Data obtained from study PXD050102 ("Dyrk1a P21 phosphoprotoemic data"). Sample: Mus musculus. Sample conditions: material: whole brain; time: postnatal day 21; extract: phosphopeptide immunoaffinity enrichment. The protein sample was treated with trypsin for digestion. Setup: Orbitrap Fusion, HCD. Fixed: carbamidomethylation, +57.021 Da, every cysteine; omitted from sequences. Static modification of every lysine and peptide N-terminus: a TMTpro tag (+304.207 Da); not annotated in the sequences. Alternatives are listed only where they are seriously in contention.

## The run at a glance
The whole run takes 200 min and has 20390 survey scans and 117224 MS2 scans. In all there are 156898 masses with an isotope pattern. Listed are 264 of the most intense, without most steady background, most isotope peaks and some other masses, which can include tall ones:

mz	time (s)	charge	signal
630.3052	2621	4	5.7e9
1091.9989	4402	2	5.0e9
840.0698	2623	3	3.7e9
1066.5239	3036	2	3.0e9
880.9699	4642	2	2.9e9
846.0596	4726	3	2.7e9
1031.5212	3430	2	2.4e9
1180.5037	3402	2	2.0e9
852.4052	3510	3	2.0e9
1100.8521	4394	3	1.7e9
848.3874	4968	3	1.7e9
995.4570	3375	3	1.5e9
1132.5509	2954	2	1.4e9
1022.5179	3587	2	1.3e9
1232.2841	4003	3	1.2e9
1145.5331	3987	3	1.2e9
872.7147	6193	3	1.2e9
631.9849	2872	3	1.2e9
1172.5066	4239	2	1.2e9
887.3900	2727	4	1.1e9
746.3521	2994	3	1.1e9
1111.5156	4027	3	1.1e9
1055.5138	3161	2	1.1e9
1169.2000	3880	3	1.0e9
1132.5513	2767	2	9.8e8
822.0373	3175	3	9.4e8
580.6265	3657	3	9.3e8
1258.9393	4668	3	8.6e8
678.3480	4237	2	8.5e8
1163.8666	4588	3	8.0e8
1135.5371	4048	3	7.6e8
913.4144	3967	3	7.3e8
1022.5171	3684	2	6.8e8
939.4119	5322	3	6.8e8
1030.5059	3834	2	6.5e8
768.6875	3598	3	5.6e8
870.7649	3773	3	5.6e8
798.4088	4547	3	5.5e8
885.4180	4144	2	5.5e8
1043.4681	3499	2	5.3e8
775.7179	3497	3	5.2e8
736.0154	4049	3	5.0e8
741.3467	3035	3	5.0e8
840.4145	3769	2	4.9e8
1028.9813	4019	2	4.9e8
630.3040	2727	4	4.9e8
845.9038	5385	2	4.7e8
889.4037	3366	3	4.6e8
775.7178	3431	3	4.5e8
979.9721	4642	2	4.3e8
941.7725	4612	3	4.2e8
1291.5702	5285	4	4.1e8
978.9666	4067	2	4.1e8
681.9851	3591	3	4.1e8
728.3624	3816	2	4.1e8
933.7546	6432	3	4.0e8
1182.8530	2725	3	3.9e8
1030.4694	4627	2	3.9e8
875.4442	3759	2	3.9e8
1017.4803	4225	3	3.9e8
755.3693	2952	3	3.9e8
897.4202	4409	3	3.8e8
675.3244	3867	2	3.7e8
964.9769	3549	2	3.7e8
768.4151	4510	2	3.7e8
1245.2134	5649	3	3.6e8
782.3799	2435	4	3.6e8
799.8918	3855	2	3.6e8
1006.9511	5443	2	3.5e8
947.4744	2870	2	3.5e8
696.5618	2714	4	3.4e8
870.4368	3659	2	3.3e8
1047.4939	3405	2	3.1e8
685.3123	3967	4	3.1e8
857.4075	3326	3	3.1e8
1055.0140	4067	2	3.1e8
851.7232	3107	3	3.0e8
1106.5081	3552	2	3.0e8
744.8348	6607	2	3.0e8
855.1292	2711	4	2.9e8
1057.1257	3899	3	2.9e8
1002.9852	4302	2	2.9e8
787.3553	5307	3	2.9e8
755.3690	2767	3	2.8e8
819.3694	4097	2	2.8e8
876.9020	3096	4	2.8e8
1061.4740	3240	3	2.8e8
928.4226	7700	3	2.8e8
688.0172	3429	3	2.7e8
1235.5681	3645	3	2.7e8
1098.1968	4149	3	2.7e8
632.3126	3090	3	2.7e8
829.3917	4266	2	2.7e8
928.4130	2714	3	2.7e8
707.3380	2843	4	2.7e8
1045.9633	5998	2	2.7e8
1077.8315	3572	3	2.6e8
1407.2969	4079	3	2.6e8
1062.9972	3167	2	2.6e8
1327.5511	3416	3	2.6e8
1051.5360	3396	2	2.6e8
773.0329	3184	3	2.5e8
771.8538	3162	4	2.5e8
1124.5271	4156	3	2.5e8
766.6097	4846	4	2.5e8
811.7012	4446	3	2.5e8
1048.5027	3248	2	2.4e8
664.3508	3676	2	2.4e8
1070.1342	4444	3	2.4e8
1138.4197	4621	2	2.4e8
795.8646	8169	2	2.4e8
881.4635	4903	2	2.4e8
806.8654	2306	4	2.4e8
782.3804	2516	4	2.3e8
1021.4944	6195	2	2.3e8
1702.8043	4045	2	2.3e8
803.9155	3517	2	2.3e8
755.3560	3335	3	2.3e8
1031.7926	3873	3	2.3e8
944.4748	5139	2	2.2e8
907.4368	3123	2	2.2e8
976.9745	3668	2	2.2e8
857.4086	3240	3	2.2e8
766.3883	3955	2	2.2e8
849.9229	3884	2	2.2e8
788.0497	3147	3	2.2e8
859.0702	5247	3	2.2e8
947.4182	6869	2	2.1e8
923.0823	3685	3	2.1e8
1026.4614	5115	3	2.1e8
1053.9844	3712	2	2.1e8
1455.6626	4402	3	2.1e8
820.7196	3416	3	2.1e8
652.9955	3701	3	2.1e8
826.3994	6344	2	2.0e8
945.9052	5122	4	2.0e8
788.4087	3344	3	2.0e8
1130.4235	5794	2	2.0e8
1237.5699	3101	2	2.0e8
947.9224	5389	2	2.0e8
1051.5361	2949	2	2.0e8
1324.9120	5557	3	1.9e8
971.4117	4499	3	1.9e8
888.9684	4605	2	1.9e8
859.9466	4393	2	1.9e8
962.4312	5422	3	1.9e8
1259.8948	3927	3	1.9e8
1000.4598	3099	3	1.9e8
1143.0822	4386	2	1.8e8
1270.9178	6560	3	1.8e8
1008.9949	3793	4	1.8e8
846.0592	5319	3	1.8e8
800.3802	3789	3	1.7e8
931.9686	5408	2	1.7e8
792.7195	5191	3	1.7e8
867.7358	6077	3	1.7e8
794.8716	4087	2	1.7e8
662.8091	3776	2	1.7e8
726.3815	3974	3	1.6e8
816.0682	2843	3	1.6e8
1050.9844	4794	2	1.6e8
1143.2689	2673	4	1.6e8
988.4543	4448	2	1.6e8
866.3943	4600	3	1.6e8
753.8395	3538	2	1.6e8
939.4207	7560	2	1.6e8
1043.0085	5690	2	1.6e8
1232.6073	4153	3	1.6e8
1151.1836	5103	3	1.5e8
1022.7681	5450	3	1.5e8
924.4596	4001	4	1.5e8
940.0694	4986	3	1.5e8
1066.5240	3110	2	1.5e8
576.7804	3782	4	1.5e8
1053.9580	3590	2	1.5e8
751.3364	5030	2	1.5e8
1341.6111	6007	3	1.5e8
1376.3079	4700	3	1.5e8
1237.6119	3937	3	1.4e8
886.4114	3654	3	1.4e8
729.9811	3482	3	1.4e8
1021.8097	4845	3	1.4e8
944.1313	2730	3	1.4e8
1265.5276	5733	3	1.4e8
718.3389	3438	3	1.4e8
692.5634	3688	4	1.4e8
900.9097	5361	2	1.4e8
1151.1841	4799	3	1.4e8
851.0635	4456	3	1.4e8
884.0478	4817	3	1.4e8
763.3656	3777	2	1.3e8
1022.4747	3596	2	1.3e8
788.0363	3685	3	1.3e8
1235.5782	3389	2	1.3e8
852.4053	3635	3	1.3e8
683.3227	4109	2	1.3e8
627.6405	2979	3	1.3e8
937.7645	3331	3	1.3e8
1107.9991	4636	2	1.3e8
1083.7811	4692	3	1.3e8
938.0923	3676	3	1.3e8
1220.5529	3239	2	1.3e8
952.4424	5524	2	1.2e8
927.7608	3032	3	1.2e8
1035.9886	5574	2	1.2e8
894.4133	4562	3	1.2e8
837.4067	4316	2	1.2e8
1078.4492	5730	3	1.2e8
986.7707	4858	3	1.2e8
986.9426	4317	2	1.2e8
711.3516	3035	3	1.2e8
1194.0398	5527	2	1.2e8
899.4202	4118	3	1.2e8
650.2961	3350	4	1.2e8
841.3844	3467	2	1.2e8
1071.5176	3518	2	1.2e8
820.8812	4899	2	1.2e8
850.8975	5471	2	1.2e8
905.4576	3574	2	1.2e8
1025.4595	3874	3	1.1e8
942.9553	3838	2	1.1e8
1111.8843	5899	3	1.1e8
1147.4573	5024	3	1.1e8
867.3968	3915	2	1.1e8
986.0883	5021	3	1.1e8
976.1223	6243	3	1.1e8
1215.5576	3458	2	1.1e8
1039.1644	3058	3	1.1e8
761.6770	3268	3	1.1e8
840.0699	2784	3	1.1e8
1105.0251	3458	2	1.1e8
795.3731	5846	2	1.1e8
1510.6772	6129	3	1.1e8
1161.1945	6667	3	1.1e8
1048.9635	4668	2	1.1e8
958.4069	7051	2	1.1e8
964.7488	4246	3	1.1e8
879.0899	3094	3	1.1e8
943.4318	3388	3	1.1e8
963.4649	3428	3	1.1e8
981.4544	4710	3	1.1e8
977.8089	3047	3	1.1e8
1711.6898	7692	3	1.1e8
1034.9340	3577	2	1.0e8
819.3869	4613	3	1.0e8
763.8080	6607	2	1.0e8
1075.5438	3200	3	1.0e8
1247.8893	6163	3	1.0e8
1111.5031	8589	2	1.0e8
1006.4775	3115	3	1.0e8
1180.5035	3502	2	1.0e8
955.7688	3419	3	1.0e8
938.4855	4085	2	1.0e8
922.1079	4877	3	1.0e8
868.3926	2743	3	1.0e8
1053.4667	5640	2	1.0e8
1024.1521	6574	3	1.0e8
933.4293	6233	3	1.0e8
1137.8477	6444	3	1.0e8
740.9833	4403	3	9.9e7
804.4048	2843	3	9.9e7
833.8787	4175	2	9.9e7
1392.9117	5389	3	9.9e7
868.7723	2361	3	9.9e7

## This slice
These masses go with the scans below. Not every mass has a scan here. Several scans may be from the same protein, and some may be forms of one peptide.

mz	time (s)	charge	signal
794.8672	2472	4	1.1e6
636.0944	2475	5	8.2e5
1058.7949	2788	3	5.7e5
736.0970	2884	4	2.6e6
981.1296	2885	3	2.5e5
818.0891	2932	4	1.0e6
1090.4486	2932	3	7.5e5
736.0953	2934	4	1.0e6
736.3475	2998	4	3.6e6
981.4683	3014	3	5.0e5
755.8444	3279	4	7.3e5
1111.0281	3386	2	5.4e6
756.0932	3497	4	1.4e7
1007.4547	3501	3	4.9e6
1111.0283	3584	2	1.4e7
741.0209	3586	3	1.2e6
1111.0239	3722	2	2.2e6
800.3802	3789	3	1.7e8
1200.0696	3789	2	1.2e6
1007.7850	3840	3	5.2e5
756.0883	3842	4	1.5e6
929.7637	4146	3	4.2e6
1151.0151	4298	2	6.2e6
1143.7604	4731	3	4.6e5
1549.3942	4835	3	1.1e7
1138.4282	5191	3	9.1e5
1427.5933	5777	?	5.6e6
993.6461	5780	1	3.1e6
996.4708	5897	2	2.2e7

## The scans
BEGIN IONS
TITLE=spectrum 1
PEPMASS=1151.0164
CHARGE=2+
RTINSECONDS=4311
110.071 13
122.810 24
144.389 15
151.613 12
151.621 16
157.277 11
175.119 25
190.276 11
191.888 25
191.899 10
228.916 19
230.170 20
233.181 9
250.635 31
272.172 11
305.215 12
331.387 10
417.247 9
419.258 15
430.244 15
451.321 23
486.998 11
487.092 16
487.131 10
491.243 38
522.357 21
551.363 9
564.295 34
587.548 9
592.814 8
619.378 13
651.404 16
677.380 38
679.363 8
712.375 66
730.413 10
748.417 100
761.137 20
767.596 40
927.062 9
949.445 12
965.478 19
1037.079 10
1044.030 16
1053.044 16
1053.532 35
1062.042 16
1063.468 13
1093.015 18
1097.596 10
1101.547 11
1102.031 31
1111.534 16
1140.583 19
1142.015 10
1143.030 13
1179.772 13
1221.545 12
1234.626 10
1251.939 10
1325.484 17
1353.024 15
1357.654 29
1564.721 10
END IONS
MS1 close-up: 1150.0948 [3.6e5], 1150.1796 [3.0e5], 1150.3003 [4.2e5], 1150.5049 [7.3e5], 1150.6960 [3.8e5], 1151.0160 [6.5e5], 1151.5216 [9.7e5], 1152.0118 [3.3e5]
Peptide: SGDLAPPES[Phospho]PSS[Phospho]PGQASPR
Match confidence: highly likely, 85%
Also possible: SGDLAPPES[Phospho]PS[Phospho]SPGQASPR - less likely, 5%
The site of the modification is ambiguous.
Matched peaks (best match):
175.119,y1
272.172,y2
305.215,intact tag
430.244,y4
564.295,b3
677.380,b4
712.375,y7
730.413,b5-H2O
748.417,b5
965.478,y10-H3PO4
1063.468,y10
1102.031,precursor-H3PO4²⁺
1140.583,b9-H3PO4
1142.015,precursor-H2O²⁺

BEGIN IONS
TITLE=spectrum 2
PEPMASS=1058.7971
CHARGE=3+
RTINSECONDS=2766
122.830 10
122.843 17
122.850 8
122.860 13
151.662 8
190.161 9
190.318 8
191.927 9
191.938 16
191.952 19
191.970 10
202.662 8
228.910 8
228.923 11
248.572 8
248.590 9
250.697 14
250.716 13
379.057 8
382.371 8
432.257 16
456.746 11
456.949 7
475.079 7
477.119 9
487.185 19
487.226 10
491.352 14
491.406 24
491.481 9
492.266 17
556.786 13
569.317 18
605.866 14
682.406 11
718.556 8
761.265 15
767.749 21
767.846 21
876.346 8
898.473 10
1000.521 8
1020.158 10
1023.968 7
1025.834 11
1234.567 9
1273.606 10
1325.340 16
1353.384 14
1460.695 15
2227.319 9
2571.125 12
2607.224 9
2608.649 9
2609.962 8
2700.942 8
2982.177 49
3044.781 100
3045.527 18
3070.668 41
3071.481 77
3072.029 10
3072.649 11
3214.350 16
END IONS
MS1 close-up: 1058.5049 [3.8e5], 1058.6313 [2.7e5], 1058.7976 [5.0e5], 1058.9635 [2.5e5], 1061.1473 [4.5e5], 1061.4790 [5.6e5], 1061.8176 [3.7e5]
Peptide: LHNENAEMDS[Phospho]DSSSSGTETDLHGSLR as its M+1 isotope
Match confidence: less likely, 30%
Also possible: LHNENAEMDSDS[Phospho]SSSGTETDLHGSLR as its M+1 isotope - less likely, 15%; LHNENAEMDSDSSSS[Phospho]GTETDLHGSLR as its M+1 isotope - less likely, 10%; LHNENAEMDSDSSS[Phospho]SGTETDLHGSLR as its M+1 isotope - less likely, 10%; something unlisted - less likely, 35%
The site of the modification is ambiguous.
Matched peaks (best match):
432.257,y4
456.746,b5²⁺
492.266,b6²⁺
556.786,b7²⁺
569.317,y5
682.406,y6
898.473,y8

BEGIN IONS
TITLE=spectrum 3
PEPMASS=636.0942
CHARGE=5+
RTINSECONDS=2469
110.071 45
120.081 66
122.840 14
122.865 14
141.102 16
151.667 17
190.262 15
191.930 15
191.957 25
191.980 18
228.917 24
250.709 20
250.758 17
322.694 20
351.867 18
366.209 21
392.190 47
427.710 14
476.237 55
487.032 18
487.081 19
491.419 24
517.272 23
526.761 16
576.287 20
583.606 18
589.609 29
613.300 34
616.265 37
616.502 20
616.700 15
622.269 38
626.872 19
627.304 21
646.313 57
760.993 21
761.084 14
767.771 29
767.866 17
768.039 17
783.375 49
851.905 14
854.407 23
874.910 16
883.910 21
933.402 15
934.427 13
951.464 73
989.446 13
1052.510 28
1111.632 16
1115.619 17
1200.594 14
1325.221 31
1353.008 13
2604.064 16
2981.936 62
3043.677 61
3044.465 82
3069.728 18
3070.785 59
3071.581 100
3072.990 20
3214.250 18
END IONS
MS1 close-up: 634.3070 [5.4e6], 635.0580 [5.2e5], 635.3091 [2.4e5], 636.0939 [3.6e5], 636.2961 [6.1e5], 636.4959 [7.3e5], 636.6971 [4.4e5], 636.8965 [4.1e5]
Peptide: RNS[Phospho]SPRS[Phospho]PTNSSEIFTPAHEENVR
Match confidence: about even, 55%
Also possible: RNSS[Phospho]PRS[Phospho]PTNSSEIFTPAHEENVR - less likely, 20%; RNS[Phospho]S[Phospho]PRSPTNSSEIFTPAHEENVR - less likely, 10%; something unlisted - less likely, 15%
The site of the modification is ambiguous.
Matched peaks (best match):
110.071,imm(H)
120.081,imm(F)
322.694,b3-H3PO4²⁺
366.209,b4-H3PO4²⁺
392.190,y6²⁺
427.710,y7²⁺
476.237,y8²⁺
517.272,y4
526.761,y9²⁺
576.287,b7-H3PO4²⁺
616.265,b7-H2O²⁺
616.502,precursor-H3PO4⁵⁺
616.700,precursor-H3PO4⁵⁺ isotope
622.269,b13³⁺
646.313,y5
783.375,y6
854.407,y7
883.910,b13-H3PO4²⁺
934.427,y8-NH3
951.464,y8
989.446,b14²⁺
1052.510,y9

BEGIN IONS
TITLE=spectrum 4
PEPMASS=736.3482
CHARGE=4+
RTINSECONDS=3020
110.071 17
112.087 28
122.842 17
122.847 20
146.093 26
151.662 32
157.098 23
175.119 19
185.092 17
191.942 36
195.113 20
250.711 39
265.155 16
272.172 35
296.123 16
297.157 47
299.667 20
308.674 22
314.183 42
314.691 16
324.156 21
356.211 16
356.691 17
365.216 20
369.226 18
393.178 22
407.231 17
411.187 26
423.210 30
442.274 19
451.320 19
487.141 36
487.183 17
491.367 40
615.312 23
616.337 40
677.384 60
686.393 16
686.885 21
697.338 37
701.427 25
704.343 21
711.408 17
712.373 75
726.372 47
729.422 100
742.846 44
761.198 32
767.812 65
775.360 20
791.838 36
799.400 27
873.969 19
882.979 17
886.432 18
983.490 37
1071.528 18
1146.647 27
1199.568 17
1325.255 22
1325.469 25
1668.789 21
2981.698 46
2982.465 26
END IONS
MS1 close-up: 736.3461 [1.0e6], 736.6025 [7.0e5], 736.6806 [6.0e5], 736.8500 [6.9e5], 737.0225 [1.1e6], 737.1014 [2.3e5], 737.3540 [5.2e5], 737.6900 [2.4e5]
Relative to scan 1, this peptide measures about 641.35 Da heavier. Recurring here: that scan's y1, y2 and y7.
Peptide: RELS[Phospho]RS[Phospho]GDLAPPESPSSPGQASPR
Match confidence: highly likely, 90%
Matched peaks:
112.087,imm(R-NH3)
175.119,y1
272.172,y2
324.156,int PPE
356.691,y7²⁺
411.187,int PPES
615.312,y6
697.338,y14²⁺
712.373,y7
726.372,b10-H3PO4²⁺
775.360,b10²⁺
799.400,y8
886.432,y9
983.490,y10
1199.568,y12

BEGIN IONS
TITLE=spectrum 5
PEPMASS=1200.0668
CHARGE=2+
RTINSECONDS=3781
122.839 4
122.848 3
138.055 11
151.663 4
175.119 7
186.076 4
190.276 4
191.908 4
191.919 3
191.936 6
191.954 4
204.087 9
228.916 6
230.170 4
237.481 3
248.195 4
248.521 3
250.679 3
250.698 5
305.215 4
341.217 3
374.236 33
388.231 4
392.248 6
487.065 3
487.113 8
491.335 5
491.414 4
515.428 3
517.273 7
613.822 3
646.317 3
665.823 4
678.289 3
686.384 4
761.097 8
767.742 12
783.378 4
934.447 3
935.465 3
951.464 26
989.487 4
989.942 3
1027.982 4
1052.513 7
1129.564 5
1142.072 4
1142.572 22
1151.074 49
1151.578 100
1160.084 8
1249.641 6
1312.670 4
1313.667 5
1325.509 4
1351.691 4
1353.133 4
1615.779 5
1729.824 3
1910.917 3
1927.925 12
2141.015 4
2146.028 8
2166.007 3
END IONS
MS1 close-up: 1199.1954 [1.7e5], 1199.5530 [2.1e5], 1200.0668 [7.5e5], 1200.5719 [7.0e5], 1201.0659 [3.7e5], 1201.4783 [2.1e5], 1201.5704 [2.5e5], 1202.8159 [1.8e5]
Peptide: S[Phospho]PTNSSEIFTPAHEENVR
Match confidence: almost certain, 98%
Matched peaks:
175.119,y1
305.215,intact tag
388.231,y3
517.273,y4
646.317,y5
678.289,int PAHEEN
686.384,b4-H3PO4
783.378,y6
934.447,y8-NH3
951.464,y8
989.487,b7-H3PO4
1052.513,y9
1151.074,precursor-H3PO4²⁺
1151.578,precursor-H3PO4²⁺ isotope
1249.641,b9-H3PO4
1312.670,y11
1313.667,y11 isotope
1615.779,y14
1729.824,y15
1910.917,y17-NH3
1927.925,y17

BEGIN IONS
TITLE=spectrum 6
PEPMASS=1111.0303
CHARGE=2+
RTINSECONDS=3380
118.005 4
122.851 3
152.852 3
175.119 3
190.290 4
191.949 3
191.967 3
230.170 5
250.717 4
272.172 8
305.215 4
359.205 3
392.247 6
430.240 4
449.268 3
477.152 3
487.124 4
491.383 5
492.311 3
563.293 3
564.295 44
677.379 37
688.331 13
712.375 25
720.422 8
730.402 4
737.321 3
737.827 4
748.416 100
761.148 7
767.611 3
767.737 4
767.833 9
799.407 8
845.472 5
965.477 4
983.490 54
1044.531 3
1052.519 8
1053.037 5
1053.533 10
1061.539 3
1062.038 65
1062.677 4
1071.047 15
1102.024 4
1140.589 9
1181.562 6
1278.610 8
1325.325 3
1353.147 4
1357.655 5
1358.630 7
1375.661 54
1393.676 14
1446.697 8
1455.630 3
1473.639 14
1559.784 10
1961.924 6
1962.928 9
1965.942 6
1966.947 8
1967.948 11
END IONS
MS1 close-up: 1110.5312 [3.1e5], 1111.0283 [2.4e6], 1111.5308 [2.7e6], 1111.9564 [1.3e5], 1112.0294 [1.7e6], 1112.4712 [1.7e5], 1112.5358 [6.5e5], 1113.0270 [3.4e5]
Relative to scan 1, the neutral mass is about 79.97 Da lighter. Recurring here: that scan's b3, b4, b5, y1, y2, y4 and y7. Moved by the same mass: scan 1's y10 to 983.490.
Peptide: SGDLAPPES[Phospho]PSSPGQASPR
Match confidence: almost certain, 99%
Matched peaks:
175.119,y1
272.172,y2
305.215,intact tag
359.205,y3
392.247,b1
430.240,y4
449.268,b2
564.295,b3
677.379,b4
688.331,y14-H3PO4²⁺
712.375,y7
720.422,a5
730.402,b5-H2O
737.321,y14²⁺
737.827,y14²⁺ isotope
748.416,b5
799.407,y8
845.472,b6
965.477,y10-H2O
983.490,y10
1052.519,y11-H3PO4
1062.038,precursor-H3PO4²⁺
1102.024,precursor-H2O²⁺
1140.589,b9-H3PO4
1181.562,y12-H3PO4
1278.610,y13-H3PO4
1375.661,y14-H3PO4
1446.697,y15-H3PO4
1455.630,y14-H2O
1473.639,y14
1559.784,y16-H3PO4

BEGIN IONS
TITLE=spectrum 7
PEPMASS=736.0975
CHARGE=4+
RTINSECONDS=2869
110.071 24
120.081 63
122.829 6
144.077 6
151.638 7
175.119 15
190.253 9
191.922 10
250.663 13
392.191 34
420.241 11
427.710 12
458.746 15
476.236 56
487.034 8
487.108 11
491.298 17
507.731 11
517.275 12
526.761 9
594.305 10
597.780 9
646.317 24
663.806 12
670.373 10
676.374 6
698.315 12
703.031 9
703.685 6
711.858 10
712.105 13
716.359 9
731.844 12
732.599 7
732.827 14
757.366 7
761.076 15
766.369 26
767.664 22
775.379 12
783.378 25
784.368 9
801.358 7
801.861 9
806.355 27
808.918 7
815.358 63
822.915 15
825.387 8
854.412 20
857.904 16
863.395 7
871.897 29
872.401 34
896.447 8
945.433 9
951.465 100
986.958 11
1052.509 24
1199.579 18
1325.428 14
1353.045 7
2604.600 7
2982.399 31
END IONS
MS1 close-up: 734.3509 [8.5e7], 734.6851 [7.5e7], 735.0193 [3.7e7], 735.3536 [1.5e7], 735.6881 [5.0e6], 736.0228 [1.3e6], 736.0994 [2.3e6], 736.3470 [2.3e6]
Against scan 5, this peptide measures about 542.24 Da heavier. The peaks in common include scan 5's y1, y4, y5, y6, y8 and y9.
Peptide: N[Deamidated]S[Phospho]SPRSPTNSSEIFTPAHEENVR
Match confidence: highly likely, 90%
Matched peaks:
110.071,imm(H)
120.081,imm(F)
175.119,y1
392.191,y6²⁺
420.241,b1
427.710,y7²⁺
458.746,b6-H3PO4²⁺
476.236,y8²⁺
507.731,b6²⁺
517.275,y4
526.761,y9²⁺
597.780,b8-H2O²⁺
646.317,y5
663.806,b9²⁺
698.315,b10-H2O²⁺
731.844,precursor-NH3⁴⁺
766.369,b12-H3PO4²⁺
783.378,y6
806.355,b12-H2O²⁺
815.358,b12²⁺
822.915,b13-H3PO4²⁺
854.412,y7
863.395,b13-NH3²⁺
871.897,b13²⁺
872.401,b13²⁺ isotope
896.447,b14-H3PO4²⁺
945.433,b14²⁺
951.465,y8
986.958,b15-H2O²⁺
1052.509,y9
1199.579,y10

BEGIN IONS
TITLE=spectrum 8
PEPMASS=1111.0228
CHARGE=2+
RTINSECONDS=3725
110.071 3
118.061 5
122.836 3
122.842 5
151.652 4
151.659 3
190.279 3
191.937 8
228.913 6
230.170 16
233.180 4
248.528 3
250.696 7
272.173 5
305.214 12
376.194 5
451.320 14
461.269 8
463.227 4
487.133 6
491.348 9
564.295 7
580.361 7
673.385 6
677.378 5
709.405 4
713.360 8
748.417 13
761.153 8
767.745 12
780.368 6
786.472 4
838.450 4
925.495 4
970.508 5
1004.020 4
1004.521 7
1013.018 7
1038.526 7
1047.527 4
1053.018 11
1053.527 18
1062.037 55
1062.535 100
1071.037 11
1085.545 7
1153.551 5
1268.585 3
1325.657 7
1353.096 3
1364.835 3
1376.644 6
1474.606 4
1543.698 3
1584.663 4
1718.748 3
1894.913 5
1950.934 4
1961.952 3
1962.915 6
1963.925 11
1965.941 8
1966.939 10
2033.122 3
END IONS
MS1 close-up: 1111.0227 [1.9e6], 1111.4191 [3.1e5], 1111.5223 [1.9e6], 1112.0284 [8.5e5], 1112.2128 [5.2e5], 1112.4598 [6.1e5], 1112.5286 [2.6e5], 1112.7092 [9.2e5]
Peptide: SGDLAPPESPSSPGQAS[Phospho]PR
Match confidence: less likely, 25%
Also possible: SGDLAPPES[Phospho]PSSPGQASPR - less likely, 20%; SGDLAPPESPSS[Phospho]PGQASPR - less likely, 10%; something unlisted - about even, 45%
The site of the modification is ambiguous.
Matched peaks (best match):
272.173,y2
305.214,intact tag
564.295,b3
677.378,b4
748.417,b5
1062.037,precursor-H3PO4²⁺
1062.535,precursor-H3PO4²⁺ isotope

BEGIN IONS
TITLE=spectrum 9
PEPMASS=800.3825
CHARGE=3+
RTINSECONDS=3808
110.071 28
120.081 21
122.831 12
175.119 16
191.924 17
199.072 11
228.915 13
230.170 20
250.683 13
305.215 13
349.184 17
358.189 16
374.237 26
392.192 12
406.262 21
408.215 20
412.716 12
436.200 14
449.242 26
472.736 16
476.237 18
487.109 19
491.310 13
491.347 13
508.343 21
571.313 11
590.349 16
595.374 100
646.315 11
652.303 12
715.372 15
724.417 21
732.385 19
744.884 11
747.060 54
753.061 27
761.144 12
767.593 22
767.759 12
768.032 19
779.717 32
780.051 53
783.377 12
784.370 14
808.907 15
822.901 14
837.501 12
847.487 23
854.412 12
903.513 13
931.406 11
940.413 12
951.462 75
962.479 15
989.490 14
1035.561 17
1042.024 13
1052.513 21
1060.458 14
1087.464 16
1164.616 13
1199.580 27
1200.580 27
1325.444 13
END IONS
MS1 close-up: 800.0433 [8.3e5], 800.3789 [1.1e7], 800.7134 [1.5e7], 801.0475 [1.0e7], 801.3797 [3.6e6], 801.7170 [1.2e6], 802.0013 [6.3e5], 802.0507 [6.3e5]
The same neutral mass as scan 5, at another charge and at about the same time. Recurring here: scan 5's y1, y5, y6, y8 and y9.
Peptide: S[Phospho]PTNSSEIFTPAHEENVR
Match confidence: almost certain, 98%
Matched peaks:
110.071,imm(H)
120.081,imm(F)
175.119,y1
305.215,intact tag
392.192,y6²⁺
476.237,y8²⁺
646.315,y5
652.303,b3-H2O
783.377,y6
854.412,y7
940.413,b6-H2O
951.462,y8
989.490,b7-H3PO4
1052.513,y9
1087.464,b7
1199.580,y10
1200.580,y10 isotope

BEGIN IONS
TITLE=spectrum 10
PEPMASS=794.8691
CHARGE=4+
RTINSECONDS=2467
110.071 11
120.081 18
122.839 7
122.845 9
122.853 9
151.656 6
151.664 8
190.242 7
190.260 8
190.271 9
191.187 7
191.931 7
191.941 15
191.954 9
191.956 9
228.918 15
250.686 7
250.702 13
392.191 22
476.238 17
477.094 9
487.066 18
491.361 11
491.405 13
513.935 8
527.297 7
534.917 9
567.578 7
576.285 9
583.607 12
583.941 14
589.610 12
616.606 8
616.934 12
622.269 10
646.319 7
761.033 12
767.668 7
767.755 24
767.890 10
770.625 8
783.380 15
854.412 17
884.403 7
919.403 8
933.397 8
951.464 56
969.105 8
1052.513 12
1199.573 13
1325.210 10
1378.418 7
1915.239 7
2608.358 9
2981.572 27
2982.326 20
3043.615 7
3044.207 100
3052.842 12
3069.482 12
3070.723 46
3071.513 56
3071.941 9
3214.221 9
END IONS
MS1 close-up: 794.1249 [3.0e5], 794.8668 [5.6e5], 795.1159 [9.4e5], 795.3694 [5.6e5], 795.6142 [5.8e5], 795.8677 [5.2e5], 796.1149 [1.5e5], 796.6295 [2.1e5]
Relative to scan 9, this peptide measures about 777.32 Da heavier. The peaks in common include scan 9's y5, y6, y6²⁺, y7, y8, y8²⁺, y9 and y10.
Peptide: RNSS[Phospho]PRS[Phospho]PTNSSEIFTPAHEENVR
Match confidence: about even, 55%
Also possible: RNS[Phospho]SPRS[Phospho]PTNSSEIFTPAHEENVR - less likely, 15%; RNS[Phospho]S[Phospho]PRSPTNSSEIFTPAHEENVR - less likely, 10%; something unlisted - less likely, 20%
The site of the modification is ambiguous.
Matched peaks (best match):
110.071,imm(H)
120.081,imm(F)
392.191,y6²⁺
476.238,y8²⁺
576.285,b7-H3PO4²⁺
622.269,b13³⁺
646.319,y5
783.380,y6
854.412,y7
951.464,y8
1052.513,y9
1199.573,y10

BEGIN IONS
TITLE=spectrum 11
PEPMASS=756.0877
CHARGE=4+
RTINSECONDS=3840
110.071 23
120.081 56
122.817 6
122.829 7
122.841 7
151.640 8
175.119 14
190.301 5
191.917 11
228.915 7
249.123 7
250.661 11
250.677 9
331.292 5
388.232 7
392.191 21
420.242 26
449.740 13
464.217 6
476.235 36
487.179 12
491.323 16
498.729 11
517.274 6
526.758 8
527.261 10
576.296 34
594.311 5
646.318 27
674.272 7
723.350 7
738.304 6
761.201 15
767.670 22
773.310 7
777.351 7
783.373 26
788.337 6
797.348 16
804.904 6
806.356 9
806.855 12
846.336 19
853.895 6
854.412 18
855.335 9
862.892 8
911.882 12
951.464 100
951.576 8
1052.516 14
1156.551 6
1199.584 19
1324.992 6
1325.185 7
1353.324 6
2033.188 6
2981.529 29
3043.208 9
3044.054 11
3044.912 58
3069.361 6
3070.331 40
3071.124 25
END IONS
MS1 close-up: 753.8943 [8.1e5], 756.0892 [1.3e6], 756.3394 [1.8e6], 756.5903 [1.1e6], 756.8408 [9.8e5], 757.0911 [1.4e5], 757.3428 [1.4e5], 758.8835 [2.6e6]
Against scan 7, this peptide measures about 79.96 Da heavier. Shared peaks include that scan's y6, y6²⁺, y7, y8, y8²⁺, y9, y9²⁺ and y10. Moved by the same mass, divided by the ion's charge: scan 7's b12²⁺ to 855.335, b13²⁺ to 911.882.
Peptide: N[Deamidated]S[Phospho]S[Phospho]PRSPTNSSEIFTPAHEENVR
Match confidence: highly likely, 90%
Matched peaks:
110.071,imm(H)
120.081,imm(F)
175.119,y1
249.123,int FT
388.232,y3
392.191,y6²⁺
420.242,b1
476.235,y8²⁺
498.729,b6-H3PO4²⁺
517.274,y4
526.758,y9²⁺
527.261,y9²⁺ isotope
646.318,y5
738.304,b10-H2O²⁺
783.373,y6
806.356,b12-H3PO4²⁺
806.855,b12-H3PO4²⁺ isotope
846.336,b12-H2O²⁺
854.412,y7
855.335,b12²⁺
862.892,b13-H3PO4²⁺
911.882,b13²⁺
951.464,y8
1052.516,y9
1199.584,y10

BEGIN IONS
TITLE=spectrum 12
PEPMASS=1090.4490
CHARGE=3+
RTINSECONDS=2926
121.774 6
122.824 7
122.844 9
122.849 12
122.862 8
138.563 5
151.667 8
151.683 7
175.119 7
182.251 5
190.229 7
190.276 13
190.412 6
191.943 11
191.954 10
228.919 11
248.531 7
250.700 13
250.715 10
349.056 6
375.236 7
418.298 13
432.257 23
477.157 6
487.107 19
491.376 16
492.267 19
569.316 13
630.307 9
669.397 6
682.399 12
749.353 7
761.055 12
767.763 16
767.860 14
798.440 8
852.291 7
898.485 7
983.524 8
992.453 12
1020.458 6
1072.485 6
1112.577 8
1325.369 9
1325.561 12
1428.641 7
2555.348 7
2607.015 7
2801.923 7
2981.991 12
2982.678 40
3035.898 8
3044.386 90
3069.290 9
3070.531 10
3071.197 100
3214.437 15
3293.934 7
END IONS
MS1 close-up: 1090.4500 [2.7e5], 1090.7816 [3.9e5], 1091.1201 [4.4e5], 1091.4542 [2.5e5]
Peptide: LHNENAEM[Oxidation]DS[Phospho]DS[Phospho]SSSGTETDLHGSLR
Match confidence: less likely, 10%
Also possible: LHNENAEM[Oxidation]DS[Phospho]DSSS[Phospho]SGTETDLHGSLR - less likely, 5%; LHNENAEM[Oxidation]DS[Phospho]DSSSS[Phospho]GTETDLHGSLR - less likely, 5%; LHNENAEM[Oxidation]DSDS[Phospho]S[Phospho]SSGTETDLHGSLR - less likely, 5%; something unlisted - more likely than not, 75%
The site of the modification is ambiguous.
Matched peaks (best match):
175.119,y1
375.236,y3
418.298,b1
432.257,y4
492.267,b6²⁺
569.316,y5
630.307,b8²⁺
669.397,b3
682.399,y6
798.440,b4
898.485,y8
983.524,b6
1112.577,b7

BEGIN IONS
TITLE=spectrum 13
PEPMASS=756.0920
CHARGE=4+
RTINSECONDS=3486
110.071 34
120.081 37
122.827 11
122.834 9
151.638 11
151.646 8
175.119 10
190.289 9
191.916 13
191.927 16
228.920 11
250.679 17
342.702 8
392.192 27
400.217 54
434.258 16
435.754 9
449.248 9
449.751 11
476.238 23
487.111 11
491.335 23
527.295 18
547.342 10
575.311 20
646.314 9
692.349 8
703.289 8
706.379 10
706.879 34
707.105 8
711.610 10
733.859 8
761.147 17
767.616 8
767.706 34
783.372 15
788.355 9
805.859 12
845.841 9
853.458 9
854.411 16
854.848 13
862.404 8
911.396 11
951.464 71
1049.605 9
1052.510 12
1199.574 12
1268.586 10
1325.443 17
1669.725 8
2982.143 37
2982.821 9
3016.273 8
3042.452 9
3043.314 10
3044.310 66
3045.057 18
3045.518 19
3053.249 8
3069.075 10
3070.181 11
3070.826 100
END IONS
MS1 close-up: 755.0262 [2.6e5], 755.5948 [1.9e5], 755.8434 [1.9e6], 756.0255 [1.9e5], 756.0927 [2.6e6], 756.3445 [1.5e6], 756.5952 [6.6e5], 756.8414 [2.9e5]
Peptide: NSS[Phospho]PRS[Phospho]PTNSSEIFTPAHEENVR as its M+1 isotope
Match confidence: about even, 50%
Also possible: NS[Phospho]SPRS[Phospho]PTNSSEIFTPAHEENVR as its M+1 isotope - less likely, 20%; NSS[Phospho]PRSPT[Phospho]NSSEIFTPAHEENVR as its M+1 isotope - less likely, 5%; something unlisted - less likely, 25%
The site of the modification is ambiguous.
Matched peaks (best match):
110.071,imm(H)
120.081,imm(F)
175.119,y1
392.192,y6²⁺
476.238,y8²⁺
575.311,b3-H3PO4
646.314,y5
703.289,b9²⁺
783.372,y6
805.859,b12-H3PO4²⁺
845.841,b12-H2O²⁺
854.411,y7
854.848,b12²⁺
862.404,b13-H3PO4²⁺
911.396,b13²⁺
951.464,y8
1052.510,y9
1199.574,y10

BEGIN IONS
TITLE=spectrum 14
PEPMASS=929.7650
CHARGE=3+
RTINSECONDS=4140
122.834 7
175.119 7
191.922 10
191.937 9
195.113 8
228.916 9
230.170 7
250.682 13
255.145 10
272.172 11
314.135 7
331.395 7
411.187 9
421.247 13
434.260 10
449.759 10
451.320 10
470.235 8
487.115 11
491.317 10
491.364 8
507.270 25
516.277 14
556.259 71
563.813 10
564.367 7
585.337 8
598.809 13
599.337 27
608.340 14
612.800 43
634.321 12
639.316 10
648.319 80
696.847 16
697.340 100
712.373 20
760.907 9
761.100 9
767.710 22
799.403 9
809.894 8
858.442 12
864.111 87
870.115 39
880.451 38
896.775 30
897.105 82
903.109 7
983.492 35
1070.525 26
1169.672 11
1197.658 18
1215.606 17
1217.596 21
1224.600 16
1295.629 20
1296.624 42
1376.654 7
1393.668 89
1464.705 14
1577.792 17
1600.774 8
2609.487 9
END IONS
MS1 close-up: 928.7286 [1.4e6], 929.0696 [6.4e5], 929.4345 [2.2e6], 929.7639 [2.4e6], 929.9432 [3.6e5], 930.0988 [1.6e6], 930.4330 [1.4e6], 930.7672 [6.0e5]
Peptide: ELS[Phospho]RS[Phospho]GDLAPPESPSSPGQASPR as its M+1 isotope
Match confidence: almost certain, 99%
Matched peaks:
175.119,y1
195.113,int PP
255.145,y2-NH3
272.172,y2
314.135,int PES
411.187,int PPES
434.260,b1
470.235,b5-H3PO4²⁺
556.259,b7-H3PO4²⁺
612.800,b8-H3PO4²⁺
648.319,b9-H3PO4²⁺
696.847,b10-H3PO4²⁺
697.340,y14²⁺
712.373,y7
799.403,y8
809.894,b12-H3PO4²⁺
896.775,precursor-H3PO4³⁺
897.105,precursor-H3PO4³⁺ isotope
983.492,y10
1070.525,y11
1224.600,b8-H3PO4
1295.629,b9-H3PO4
1296.624,y13
1376.654,y14-NH3
1393.668,y14
1464.705,y15
1577.792,y16

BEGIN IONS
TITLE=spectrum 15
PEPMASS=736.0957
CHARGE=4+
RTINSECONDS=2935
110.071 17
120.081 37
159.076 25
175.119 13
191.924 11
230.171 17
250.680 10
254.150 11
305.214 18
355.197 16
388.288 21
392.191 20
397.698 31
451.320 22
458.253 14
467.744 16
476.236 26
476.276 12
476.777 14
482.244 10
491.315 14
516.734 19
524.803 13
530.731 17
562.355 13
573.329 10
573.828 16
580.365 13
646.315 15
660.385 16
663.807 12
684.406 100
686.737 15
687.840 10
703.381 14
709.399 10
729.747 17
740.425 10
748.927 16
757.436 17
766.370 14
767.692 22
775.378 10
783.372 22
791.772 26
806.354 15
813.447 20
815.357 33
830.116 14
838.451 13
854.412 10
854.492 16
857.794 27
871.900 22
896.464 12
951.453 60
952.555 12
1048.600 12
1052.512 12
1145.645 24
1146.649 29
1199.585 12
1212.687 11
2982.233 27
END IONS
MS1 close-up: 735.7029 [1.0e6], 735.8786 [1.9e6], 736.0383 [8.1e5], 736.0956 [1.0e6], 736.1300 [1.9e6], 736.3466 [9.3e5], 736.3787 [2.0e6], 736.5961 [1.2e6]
The same precursor as scan 7. A modification may sit on another residue here, which would move the fragments between the two sites. The peaks in common include that scan's y1, y5, y6, y6²⁺, y7, y8²⁺, y9 and y10.
Peptide: NS[Phospho]SPRSPTN[Deamidated]SSEIFTPAHEENVR
Match confidence: more likely than not, 80%
Also possible: N[Deamidated]S[Phospho]SPRSPTNSSEIFTPAHEENVR - less likely, 5%
Matched peaks (best match):
110.071,imm(H)
120.081,imm(F)
175.119,y1
305.214,intact tag
392.191,y6²⁺
458.253,b6-H3PO4²⁺
476.236,y8²⁺
646.315,y5
663.807,b9²⁺
766.370,b12-H3PO4²⁺
783.372,y6
806.354,b12-H2O²⁺
815.357,b12²⁺
854.412,y7
871.900,b13²⁺
1052.512,y9
1199.585,y10

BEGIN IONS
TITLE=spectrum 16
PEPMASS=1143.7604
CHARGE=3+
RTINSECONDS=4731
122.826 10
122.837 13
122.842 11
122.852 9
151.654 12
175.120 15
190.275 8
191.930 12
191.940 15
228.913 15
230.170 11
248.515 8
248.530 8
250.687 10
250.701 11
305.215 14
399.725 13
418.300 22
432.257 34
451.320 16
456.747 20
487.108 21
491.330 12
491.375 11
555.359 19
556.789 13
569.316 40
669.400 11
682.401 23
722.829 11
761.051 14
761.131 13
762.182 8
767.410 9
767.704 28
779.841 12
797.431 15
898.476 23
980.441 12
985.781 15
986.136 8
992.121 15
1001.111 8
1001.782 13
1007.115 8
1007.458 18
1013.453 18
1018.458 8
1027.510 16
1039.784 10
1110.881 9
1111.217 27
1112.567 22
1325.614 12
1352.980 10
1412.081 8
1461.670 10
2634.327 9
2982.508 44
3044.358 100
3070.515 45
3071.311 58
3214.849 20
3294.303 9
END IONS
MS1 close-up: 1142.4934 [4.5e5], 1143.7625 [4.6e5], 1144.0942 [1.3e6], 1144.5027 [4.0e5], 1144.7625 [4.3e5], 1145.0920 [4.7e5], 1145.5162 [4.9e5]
Peptide: LHNENAEM[Oxidation]DS[Phospho]DSSS[Phospho]S[Phospho]GT[Phospho]ETDLHGSLR
Match confidence: less likely, 15%
Also possible: LHNENAEM[Oxidation]DS[Phospho]DS[Phospho]SSS[Phospho]GT[Phospho]ETDLHGSLR - less likely, 10%; LHNENAEM[Oxidation]DS[Phospho]DSS[Phospho]SS[Phospho]GT[Phospho]ETDLHGSLR - less likely, 10%; LHNENAEM[Oxidation]DS[Phospho]DSS[Phospho]S[Phospho]SGT[Phospho]ETDLHGSLR - less likely, 10%; something unlisted - about even, 55%
The site of the modification is ambiguous.
Matched peaks (best match):
175.120,y1
305.215,intact tag
399.725,b4²⁺
418.300,b1
432.257,y4
456.747,b5²⁺
555.359,b2
556.789,b7²⁺
569.316,y5
669.400,b3
682.401,y6
779.841,b11-H3PO4²⁺
797.431,y7
898.476,y8
1027.510,y9
1112.567,b7

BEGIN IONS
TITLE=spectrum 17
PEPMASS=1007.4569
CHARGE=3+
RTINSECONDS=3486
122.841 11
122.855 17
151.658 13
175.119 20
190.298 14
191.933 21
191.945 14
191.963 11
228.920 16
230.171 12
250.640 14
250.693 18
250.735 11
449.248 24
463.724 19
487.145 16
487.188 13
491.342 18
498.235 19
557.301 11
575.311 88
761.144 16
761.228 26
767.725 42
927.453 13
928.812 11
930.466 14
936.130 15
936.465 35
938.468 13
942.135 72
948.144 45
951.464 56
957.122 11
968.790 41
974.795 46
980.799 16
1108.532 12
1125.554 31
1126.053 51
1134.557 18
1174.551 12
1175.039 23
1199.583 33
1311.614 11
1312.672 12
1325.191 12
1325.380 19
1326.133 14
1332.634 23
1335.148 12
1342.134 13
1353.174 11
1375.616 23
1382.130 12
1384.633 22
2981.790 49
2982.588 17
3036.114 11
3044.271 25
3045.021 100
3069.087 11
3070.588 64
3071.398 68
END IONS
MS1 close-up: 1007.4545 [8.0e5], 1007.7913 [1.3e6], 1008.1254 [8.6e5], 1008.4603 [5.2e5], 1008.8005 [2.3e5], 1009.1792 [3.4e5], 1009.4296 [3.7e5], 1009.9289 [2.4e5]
Against scan 11, the neutral mass is about 0.97 Da lighter. Shared peaks include scan 11's y1, y8 and y10.
Peptide: NSS[Phospho]PRS[Phospho]PTNSSEIFTPAHEENVR
Match confidence: more likely than not, 70%
Also possible: NSS[Phospho]PRSPTNSS[Phospho]EIFTPAHEENVR - less likely, 10%; something unlisted - less likely, 20%
The site of the modification is ambiguous.
Matched peaks (best match):
175.119,y1
463.724,b5²⁺
498.235,b6-H3PO4²⁺
575.311,b3-H3PO4
951.464,y8
974.795,precursor-H3PO4³⁺
1125.554,y20-H3PO4²⁺
1126.053,y20-H3PO4²⁺ isotope
1174.551,y20²⁺
1199.583,y10
1312.672,y11

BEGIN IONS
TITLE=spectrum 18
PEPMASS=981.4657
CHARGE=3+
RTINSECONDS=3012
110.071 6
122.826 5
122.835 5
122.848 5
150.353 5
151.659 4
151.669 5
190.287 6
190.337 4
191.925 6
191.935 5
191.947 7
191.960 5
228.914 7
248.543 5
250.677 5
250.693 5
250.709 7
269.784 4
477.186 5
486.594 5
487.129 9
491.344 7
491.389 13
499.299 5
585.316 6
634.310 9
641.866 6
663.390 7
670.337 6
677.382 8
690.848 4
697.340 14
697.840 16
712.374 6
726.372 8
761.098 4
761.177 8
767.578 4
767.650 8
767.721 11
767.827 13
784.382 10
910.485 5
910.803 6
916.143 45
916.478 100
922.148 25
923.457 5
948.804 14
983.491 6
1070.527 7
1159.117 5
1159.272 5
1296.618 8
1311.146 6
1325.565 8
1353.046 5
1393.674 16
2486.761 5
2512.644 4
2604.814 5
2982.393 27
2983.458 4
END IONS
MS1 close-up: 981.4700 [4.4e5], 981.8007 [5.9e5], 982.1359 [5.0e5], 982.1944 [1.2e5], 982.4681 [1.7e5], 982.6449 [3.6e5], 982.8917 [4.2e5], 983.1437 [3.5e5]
Same neutral mass as scan 4, in a different charge state and at about the same time. Recurring here: that scan's y7, y10 and y14²⁺.
Peptide: RELS[Phospho]RS[Phospho]GDLAPPESPSSPGQASPR
Match confidence: highly likely, 90%
Matched peaks:
634.310,b8-H3PO4²⁺
690.848,b9-H3PO4²⁺
697.340,y14²⁺
697.840,y14²⁺ isotope
712.374,y7
726.372,b10-H3PO4²⁺
948.804,precursor-H3PO4³⁺
983.491,y10
1070.527,y11
1296.618,y13
1393.674,y14

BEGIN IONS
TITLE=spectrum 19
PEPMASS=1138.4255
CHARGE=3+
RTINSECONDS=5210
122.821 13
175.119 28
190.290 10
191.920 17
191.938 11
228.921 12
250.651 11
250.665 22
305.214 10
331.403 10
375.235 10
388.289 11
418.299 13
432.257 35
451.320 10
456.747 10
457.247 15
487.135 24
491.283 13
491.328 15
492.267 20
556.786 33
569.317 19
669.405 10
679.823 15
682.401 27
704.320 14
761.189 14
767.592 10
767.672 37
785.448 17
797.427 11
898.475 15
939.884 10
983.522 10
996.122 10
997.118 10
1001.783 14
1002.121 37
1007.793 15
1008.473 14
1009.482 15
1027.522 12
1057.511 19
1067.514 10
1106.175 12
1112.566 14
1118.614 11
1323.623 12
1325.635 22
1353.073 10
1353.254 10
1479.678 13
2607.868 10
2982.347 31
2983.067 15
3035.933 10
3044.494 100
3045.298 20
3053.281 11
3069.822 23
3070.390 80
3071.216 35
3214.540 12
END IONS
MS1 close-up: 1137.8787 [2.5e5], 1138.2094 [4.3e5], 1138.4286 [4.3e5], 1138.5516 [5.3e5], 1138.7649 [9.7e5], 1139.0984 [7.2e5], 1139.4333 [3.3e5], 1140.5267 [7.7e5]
Peptide: LHNENAEMDS[Phospho]DS[Phospho]S[Phospho]S[Phospho]SGTETDLHGSLR
Match confidence: less likely, 10%
Also possible: LHNENAEMDS[Phospho]DS[Phospho]S[Phospho]SS[Phospho]GTETDLHGSLR - less likely, 10%; LHNENAEMDS[Phospho]DS[Phospho]SS[Phospho]S[Phospho]GTETDLHGSLR - less likely, 5%; LHNENAEMDS[Phospho]DSS[Phospho]S[Phospho]S[Phospho]GTETDLHGSLR - less likely, 5%; something unlisted - more likely than not, 70%
The site of the modification is ambiguous.
Matched peaks (best match):
175.119,y1
305.214,intact tag
375.235,y3
418.299,b1
432.257,y4
456.747,b5²⁺
492.267,b6²⁺
556.786,b7²⁺
569.317,y5
669.405,b3
679.823,b9²⁺
682.401,y6
797.427,y7
898.475,y8
983.522,b6
1027.522,y9
1112.566,b7

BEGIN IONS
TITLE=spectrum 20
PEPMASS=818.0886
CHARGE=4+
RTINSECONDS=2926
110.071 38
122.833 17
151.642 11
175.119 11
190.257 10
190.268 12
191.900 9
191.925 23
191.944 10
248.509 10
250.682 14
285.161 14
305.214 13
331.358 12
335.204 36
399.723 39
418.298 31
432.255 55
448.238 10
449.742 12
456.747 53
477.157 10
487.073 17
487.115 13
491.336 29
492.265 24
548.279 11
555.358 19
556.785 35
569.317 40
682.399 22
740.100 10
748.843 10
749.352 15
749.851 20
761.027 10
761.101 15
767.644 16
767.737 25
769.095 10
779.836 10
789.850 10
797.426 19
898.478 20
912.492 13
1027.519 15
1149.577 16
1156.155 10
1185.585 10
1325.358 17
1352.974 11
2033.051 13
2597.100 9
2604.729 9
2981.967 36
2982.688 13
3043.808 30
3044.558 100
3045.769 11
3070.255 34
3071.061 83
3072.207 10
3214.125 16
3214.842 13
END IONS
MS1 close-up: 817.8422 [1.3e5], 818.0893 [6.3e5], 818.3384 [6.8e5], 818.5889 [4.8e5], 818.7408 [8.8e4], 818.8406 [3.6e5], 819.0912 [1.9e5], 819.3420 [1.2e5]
Peptide: LHNENAEM[Oxidation]DS[Phospho]DSSSS[Phospho]GTETDLHGSLR
Match confidence: less likely, 25%
Also possible: LHNENAEM[Oxidation]DS[Phospho]DSSS[Phospho]SGTETDLHGSLR - less likely, 20%; LHNENAEM[Oxidation]DS[Phospho]DS[Phospho]SSSGTETDLHGSLR - less likely, 20%; LHNENAEM[Oxidation]DS[Phospho]DSS[Phospho]SSGTETDLHGSLR - less likely, 15%; something unlisted - less likely, 20%
The site of the modification is ambiguous.
Matched peaks (best match):
110.071,imm(H)
175.119,y1
285.161,y5²⁺
305.214,intact tag
335.204,b3²⁺
399.723,b4²⁺
418.298,b1
432.255,y4
448.238,b5-NH3²⁺
449.742,y8²⁺
456.747,b5²⁺
492.265,b6²⁺
548.279,b7-NH3²⁺
555.358,b2
556.785,b7²⁺
569.317,y5
682.399,y6
779.836,b11-H3PO4²⁺
797.426,y7
898.478,y8
912.492,b5
1027.519,y9
1185.585,y11

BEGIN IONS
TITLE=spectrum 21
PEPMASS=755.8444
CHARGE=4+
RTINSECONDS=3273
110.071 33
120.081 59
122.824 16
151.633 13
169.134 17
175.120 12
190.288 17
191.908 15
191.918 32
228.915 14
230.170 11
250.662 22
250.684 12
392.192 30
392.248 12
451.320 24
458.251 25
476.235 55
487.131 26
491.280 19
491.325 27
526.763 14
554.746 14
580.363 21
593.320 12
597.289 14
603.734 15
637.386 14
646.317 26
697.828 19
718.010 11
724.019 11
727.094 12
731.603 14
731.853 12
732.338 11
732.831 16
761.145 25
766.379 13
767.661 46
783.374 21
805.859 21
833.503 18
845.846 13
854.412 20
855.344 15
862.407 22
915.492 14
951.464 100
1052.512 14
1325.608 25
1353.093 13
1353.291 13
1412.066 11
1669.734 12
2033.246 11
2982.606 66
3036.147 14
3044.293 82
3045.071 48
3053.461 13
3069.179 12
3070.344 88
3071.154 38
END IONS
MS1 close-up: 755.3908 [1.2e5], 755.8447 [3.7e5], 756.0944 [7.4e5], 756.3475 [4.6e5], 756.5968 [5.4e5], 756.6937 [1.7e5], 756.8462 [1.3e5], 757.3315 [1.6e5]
Peptide: NSSPRS[Phospho]PT[Phospho]NSSEIFTPAHEENVR
Match confidence: about even, 50%
Also possible: NSSPRS[Phospho]PTNS[Phospho]SEIFTPAHEENVR - less likely, 35%; NSSPRS[Phospho]PTNSS[Phospho]EIFTPAHEENVR - less likely, 10%
The site of the modification is ambiguous.
Matched peaks (best match):
110.071,imm(H)
120.081,imm(F)
175.120,y1
392.192,y6²⁺
458.251,b6-H3PO4²⁺
476.235,y8²⁺
526.763,y9²⁺
593.320,b3
597.289,b8-H3PO4²⁺
646.317,y5
697.828,b10-H3PO4²⁺
783.374,y6
805.859,b12-H3PO4²⁺
845.846,b12-H2O²⁺
854.412,y7
862.407,b13-H3PO4²⁺
915.492,b6-H3PO4
951.464,y8
1052.512,y9

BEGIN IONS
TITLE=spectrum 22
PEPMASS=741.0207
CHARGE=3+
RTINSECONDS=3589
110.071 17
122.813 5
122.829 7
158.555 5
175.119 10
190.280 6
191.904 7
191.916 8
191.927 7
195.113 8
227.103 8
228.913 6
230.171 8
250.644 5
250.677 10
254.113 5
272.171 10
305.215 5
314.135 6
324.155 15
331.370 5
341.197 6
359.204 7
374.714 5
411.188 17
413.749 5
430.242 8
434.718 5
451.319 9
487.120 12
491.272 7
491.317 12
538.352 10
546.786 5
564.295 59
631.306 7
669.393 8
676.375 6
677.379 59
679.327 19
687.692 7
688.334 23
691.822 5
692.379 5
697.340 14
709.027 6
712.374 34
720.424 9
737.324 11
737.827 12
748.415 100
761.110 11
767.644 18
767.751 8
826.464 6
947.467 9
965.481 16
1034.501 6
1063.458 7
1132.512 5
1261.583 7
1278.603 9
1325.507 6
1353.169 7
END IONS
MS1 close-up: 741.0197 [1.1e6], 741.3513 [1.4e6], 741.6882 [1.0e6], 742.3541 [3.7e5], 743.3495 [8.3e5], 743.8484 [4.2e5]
Same neutral mass as scan 6, in a different charge state, but 3 min later. A modification may sit on another residue here, which would move the fragments between the two sites. Recurring here: scan 6's b4, b5, y1, y2, y3, y4, y7 and y14²⁺.
Peptide: SGDLAPPESPSS[Phospho]PGQASPR
Match confidence: highly likely, 90%
Also possible: SGDLAPPESPS[Phospho]SPGQASPR - less likely, 5%
The site of the modification is ambiguous.
Matched peaks (best match):
175.119,y1
195.113,int PP
227.103,int PE
272.171,y2
305.215,intact tag
314.135,int PES
324.155,int PPE
341.197,y3-H2O
359.204,y3
411.188,int PPES
430.242,y4
434.718,y9-H3PO4²⁺
564.295,b3
677.379,b4
688.334,y14-H3PO4²⁺
712.374,y7
720.424,a5
737.324,y14²⁺
737.827,y14²⁺ isotope
748.415,b5
965.481,y10-H3PO4
1063.458,y10
1278.603,y13-H3PO4

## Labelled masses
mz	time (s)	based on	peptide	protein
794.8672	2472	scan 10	RNSS[Phospho]PRS[Phospho]PTNSSEIFTPAHEENVR (site uncertain)	Mcrip1
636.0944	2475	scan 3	RNS[Phospho]SPRS[Phospho]PTNSSEIFTPAHEENVR (site uncertain)	Mcrip1
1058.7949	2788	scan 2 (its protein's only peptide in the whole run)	LHNENAEMDS[Phospho]DSSSSGTETDLHGSLR as its M+1 isotope (only a guess)	Ube2z, if the peptide is right (rests on one peptide)
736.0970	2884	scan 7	N[Deamidated]S[Phospho]SPRSPTNSSEIFTPAHEENVR	Mcrip1
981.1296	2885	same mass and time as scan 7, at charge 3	N[Deamidated]S[Phospho]SPRSPTNSSEIFTPAHEENVR	Mcrip1
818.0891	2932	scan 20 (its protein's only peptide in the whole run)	LHNENAEM[Oxidation]DS[Phospho]DSSSS[Phospho]GTETDLHGSLR (only a guess)	Ube2z, if the peptide is right (rests on one peptide)
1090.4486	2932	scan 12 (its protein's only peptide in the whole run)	LHNENAEM[Oxidation]DS[Phospho]DS[Phospho]SSSGTETDLHGSLR (only a guess)	Ube2z, if the peptide is right (rests on one peptide)
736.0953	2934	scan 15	NS[Phospho]SPRSPTN[Deamidated]SSEIFTPAHEENVR (uncertain)	Mcrip1
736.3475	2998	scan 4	RELS[Phospho]RS[Phospho]GDLAPPESPSSPGQASPR	Spata2l
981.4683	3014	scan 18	RELS[Phospho]RS[Phospho]GDLAPPESPSSPGQASPR	Spata2l
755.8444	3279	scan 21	NSSPRS[Phospho]PT[Phospho]NSSEIFTPAHEENVR (site uncertain)	Mcrip1
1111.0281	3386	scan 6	SGDLAPPES[Phospho]PSSPGQASPR	Spata2l
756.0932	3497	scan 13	NSS[Phospho]PRS[Phospho]PTNSSEIFTPAHEENVR as its M+1 isotope (only a guess)	Mcrip1, if the peptide is right
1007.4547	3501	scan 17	NSS[Phospho]PRS[Phospho]PTNSSEIFTPAHEENVR (uncertain)	Mcrip1, if the peptide is right
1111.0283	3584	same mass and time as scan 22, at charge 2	SGDLAPPESPSS[Phospho]PGQASPR (site uncertain)	Spata2l
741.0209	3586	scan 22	SGDLAPPESPSS[Phospho]PGQASPR (site uncertain)	Spata2l
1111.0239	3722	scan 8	SGDLAPPESPSSPGQAS[Phospho]PR (only a guess)	Spata2l, if the peptide is right
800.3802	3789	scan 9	S[Phospho]PTNSSEIFTPAHEENVR	Mcrip1
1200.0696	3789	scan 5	S[Phospho]PTNSSEIFTPAHEENVR	Mcrip1
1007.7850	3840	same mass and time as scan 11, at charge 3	N[Deamidated]S[Phospho]S[Phospho]PRSPTNSSEIFTPAHEENVR	Mcrip1
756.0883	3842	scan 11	N[Deamidated]S[Phospho]S[Phospho]PRSPTNSSEIFTPAHEENVR	Mcrip1
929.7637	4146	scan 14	ELS[Phospho]RS[Phospho]GDLAPPESPSSPGQASPR as its M+1 isotope	Spata2l
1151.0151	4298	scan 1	SGDLAPPES[Phospho]PSS[Phospho]PGQASPR (site uncertain)	Spata2l
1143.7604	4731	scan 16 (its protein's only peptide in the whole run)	LHNENAEM[Oxidation]DS[Phospho]DSSS[Phospho]S[Phospho]GT[Phospho]ETDLHGSLR (only a guess)	Ube2z, if the peptide is right (rests on one peptide)
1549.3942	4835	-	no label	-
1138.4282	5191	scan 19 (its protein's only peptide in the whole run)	LHNENAEMDS[Phospho]DS[Phospho]S[Phospho]S[Phospho]SGTETDLHGSLR (only a guess)	Ube2z, if the peptide is right (rests on one peptide)
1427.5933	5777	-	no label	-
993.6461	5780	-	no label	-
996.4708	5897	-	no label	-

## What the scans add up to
- Scans 1, 4, 6, 14, 18 and 22: 3 peptides of Spermatogenesis-associated protein 2-like protein (Spata2l, Q8BNN1). These scans cover residues 313-336 of its 426 residues. Scan 8 may belong here too.
- Scans 3, 5, 7, 9, 10, 11, 15 and 21: 3 peptides of Mapk-regulated corepressor-interacting protein 1 (Mcrip1, Q3UGS4). These scans cover residues 15-38 of its 97 residues. Scans 13 and 17 may belong here too.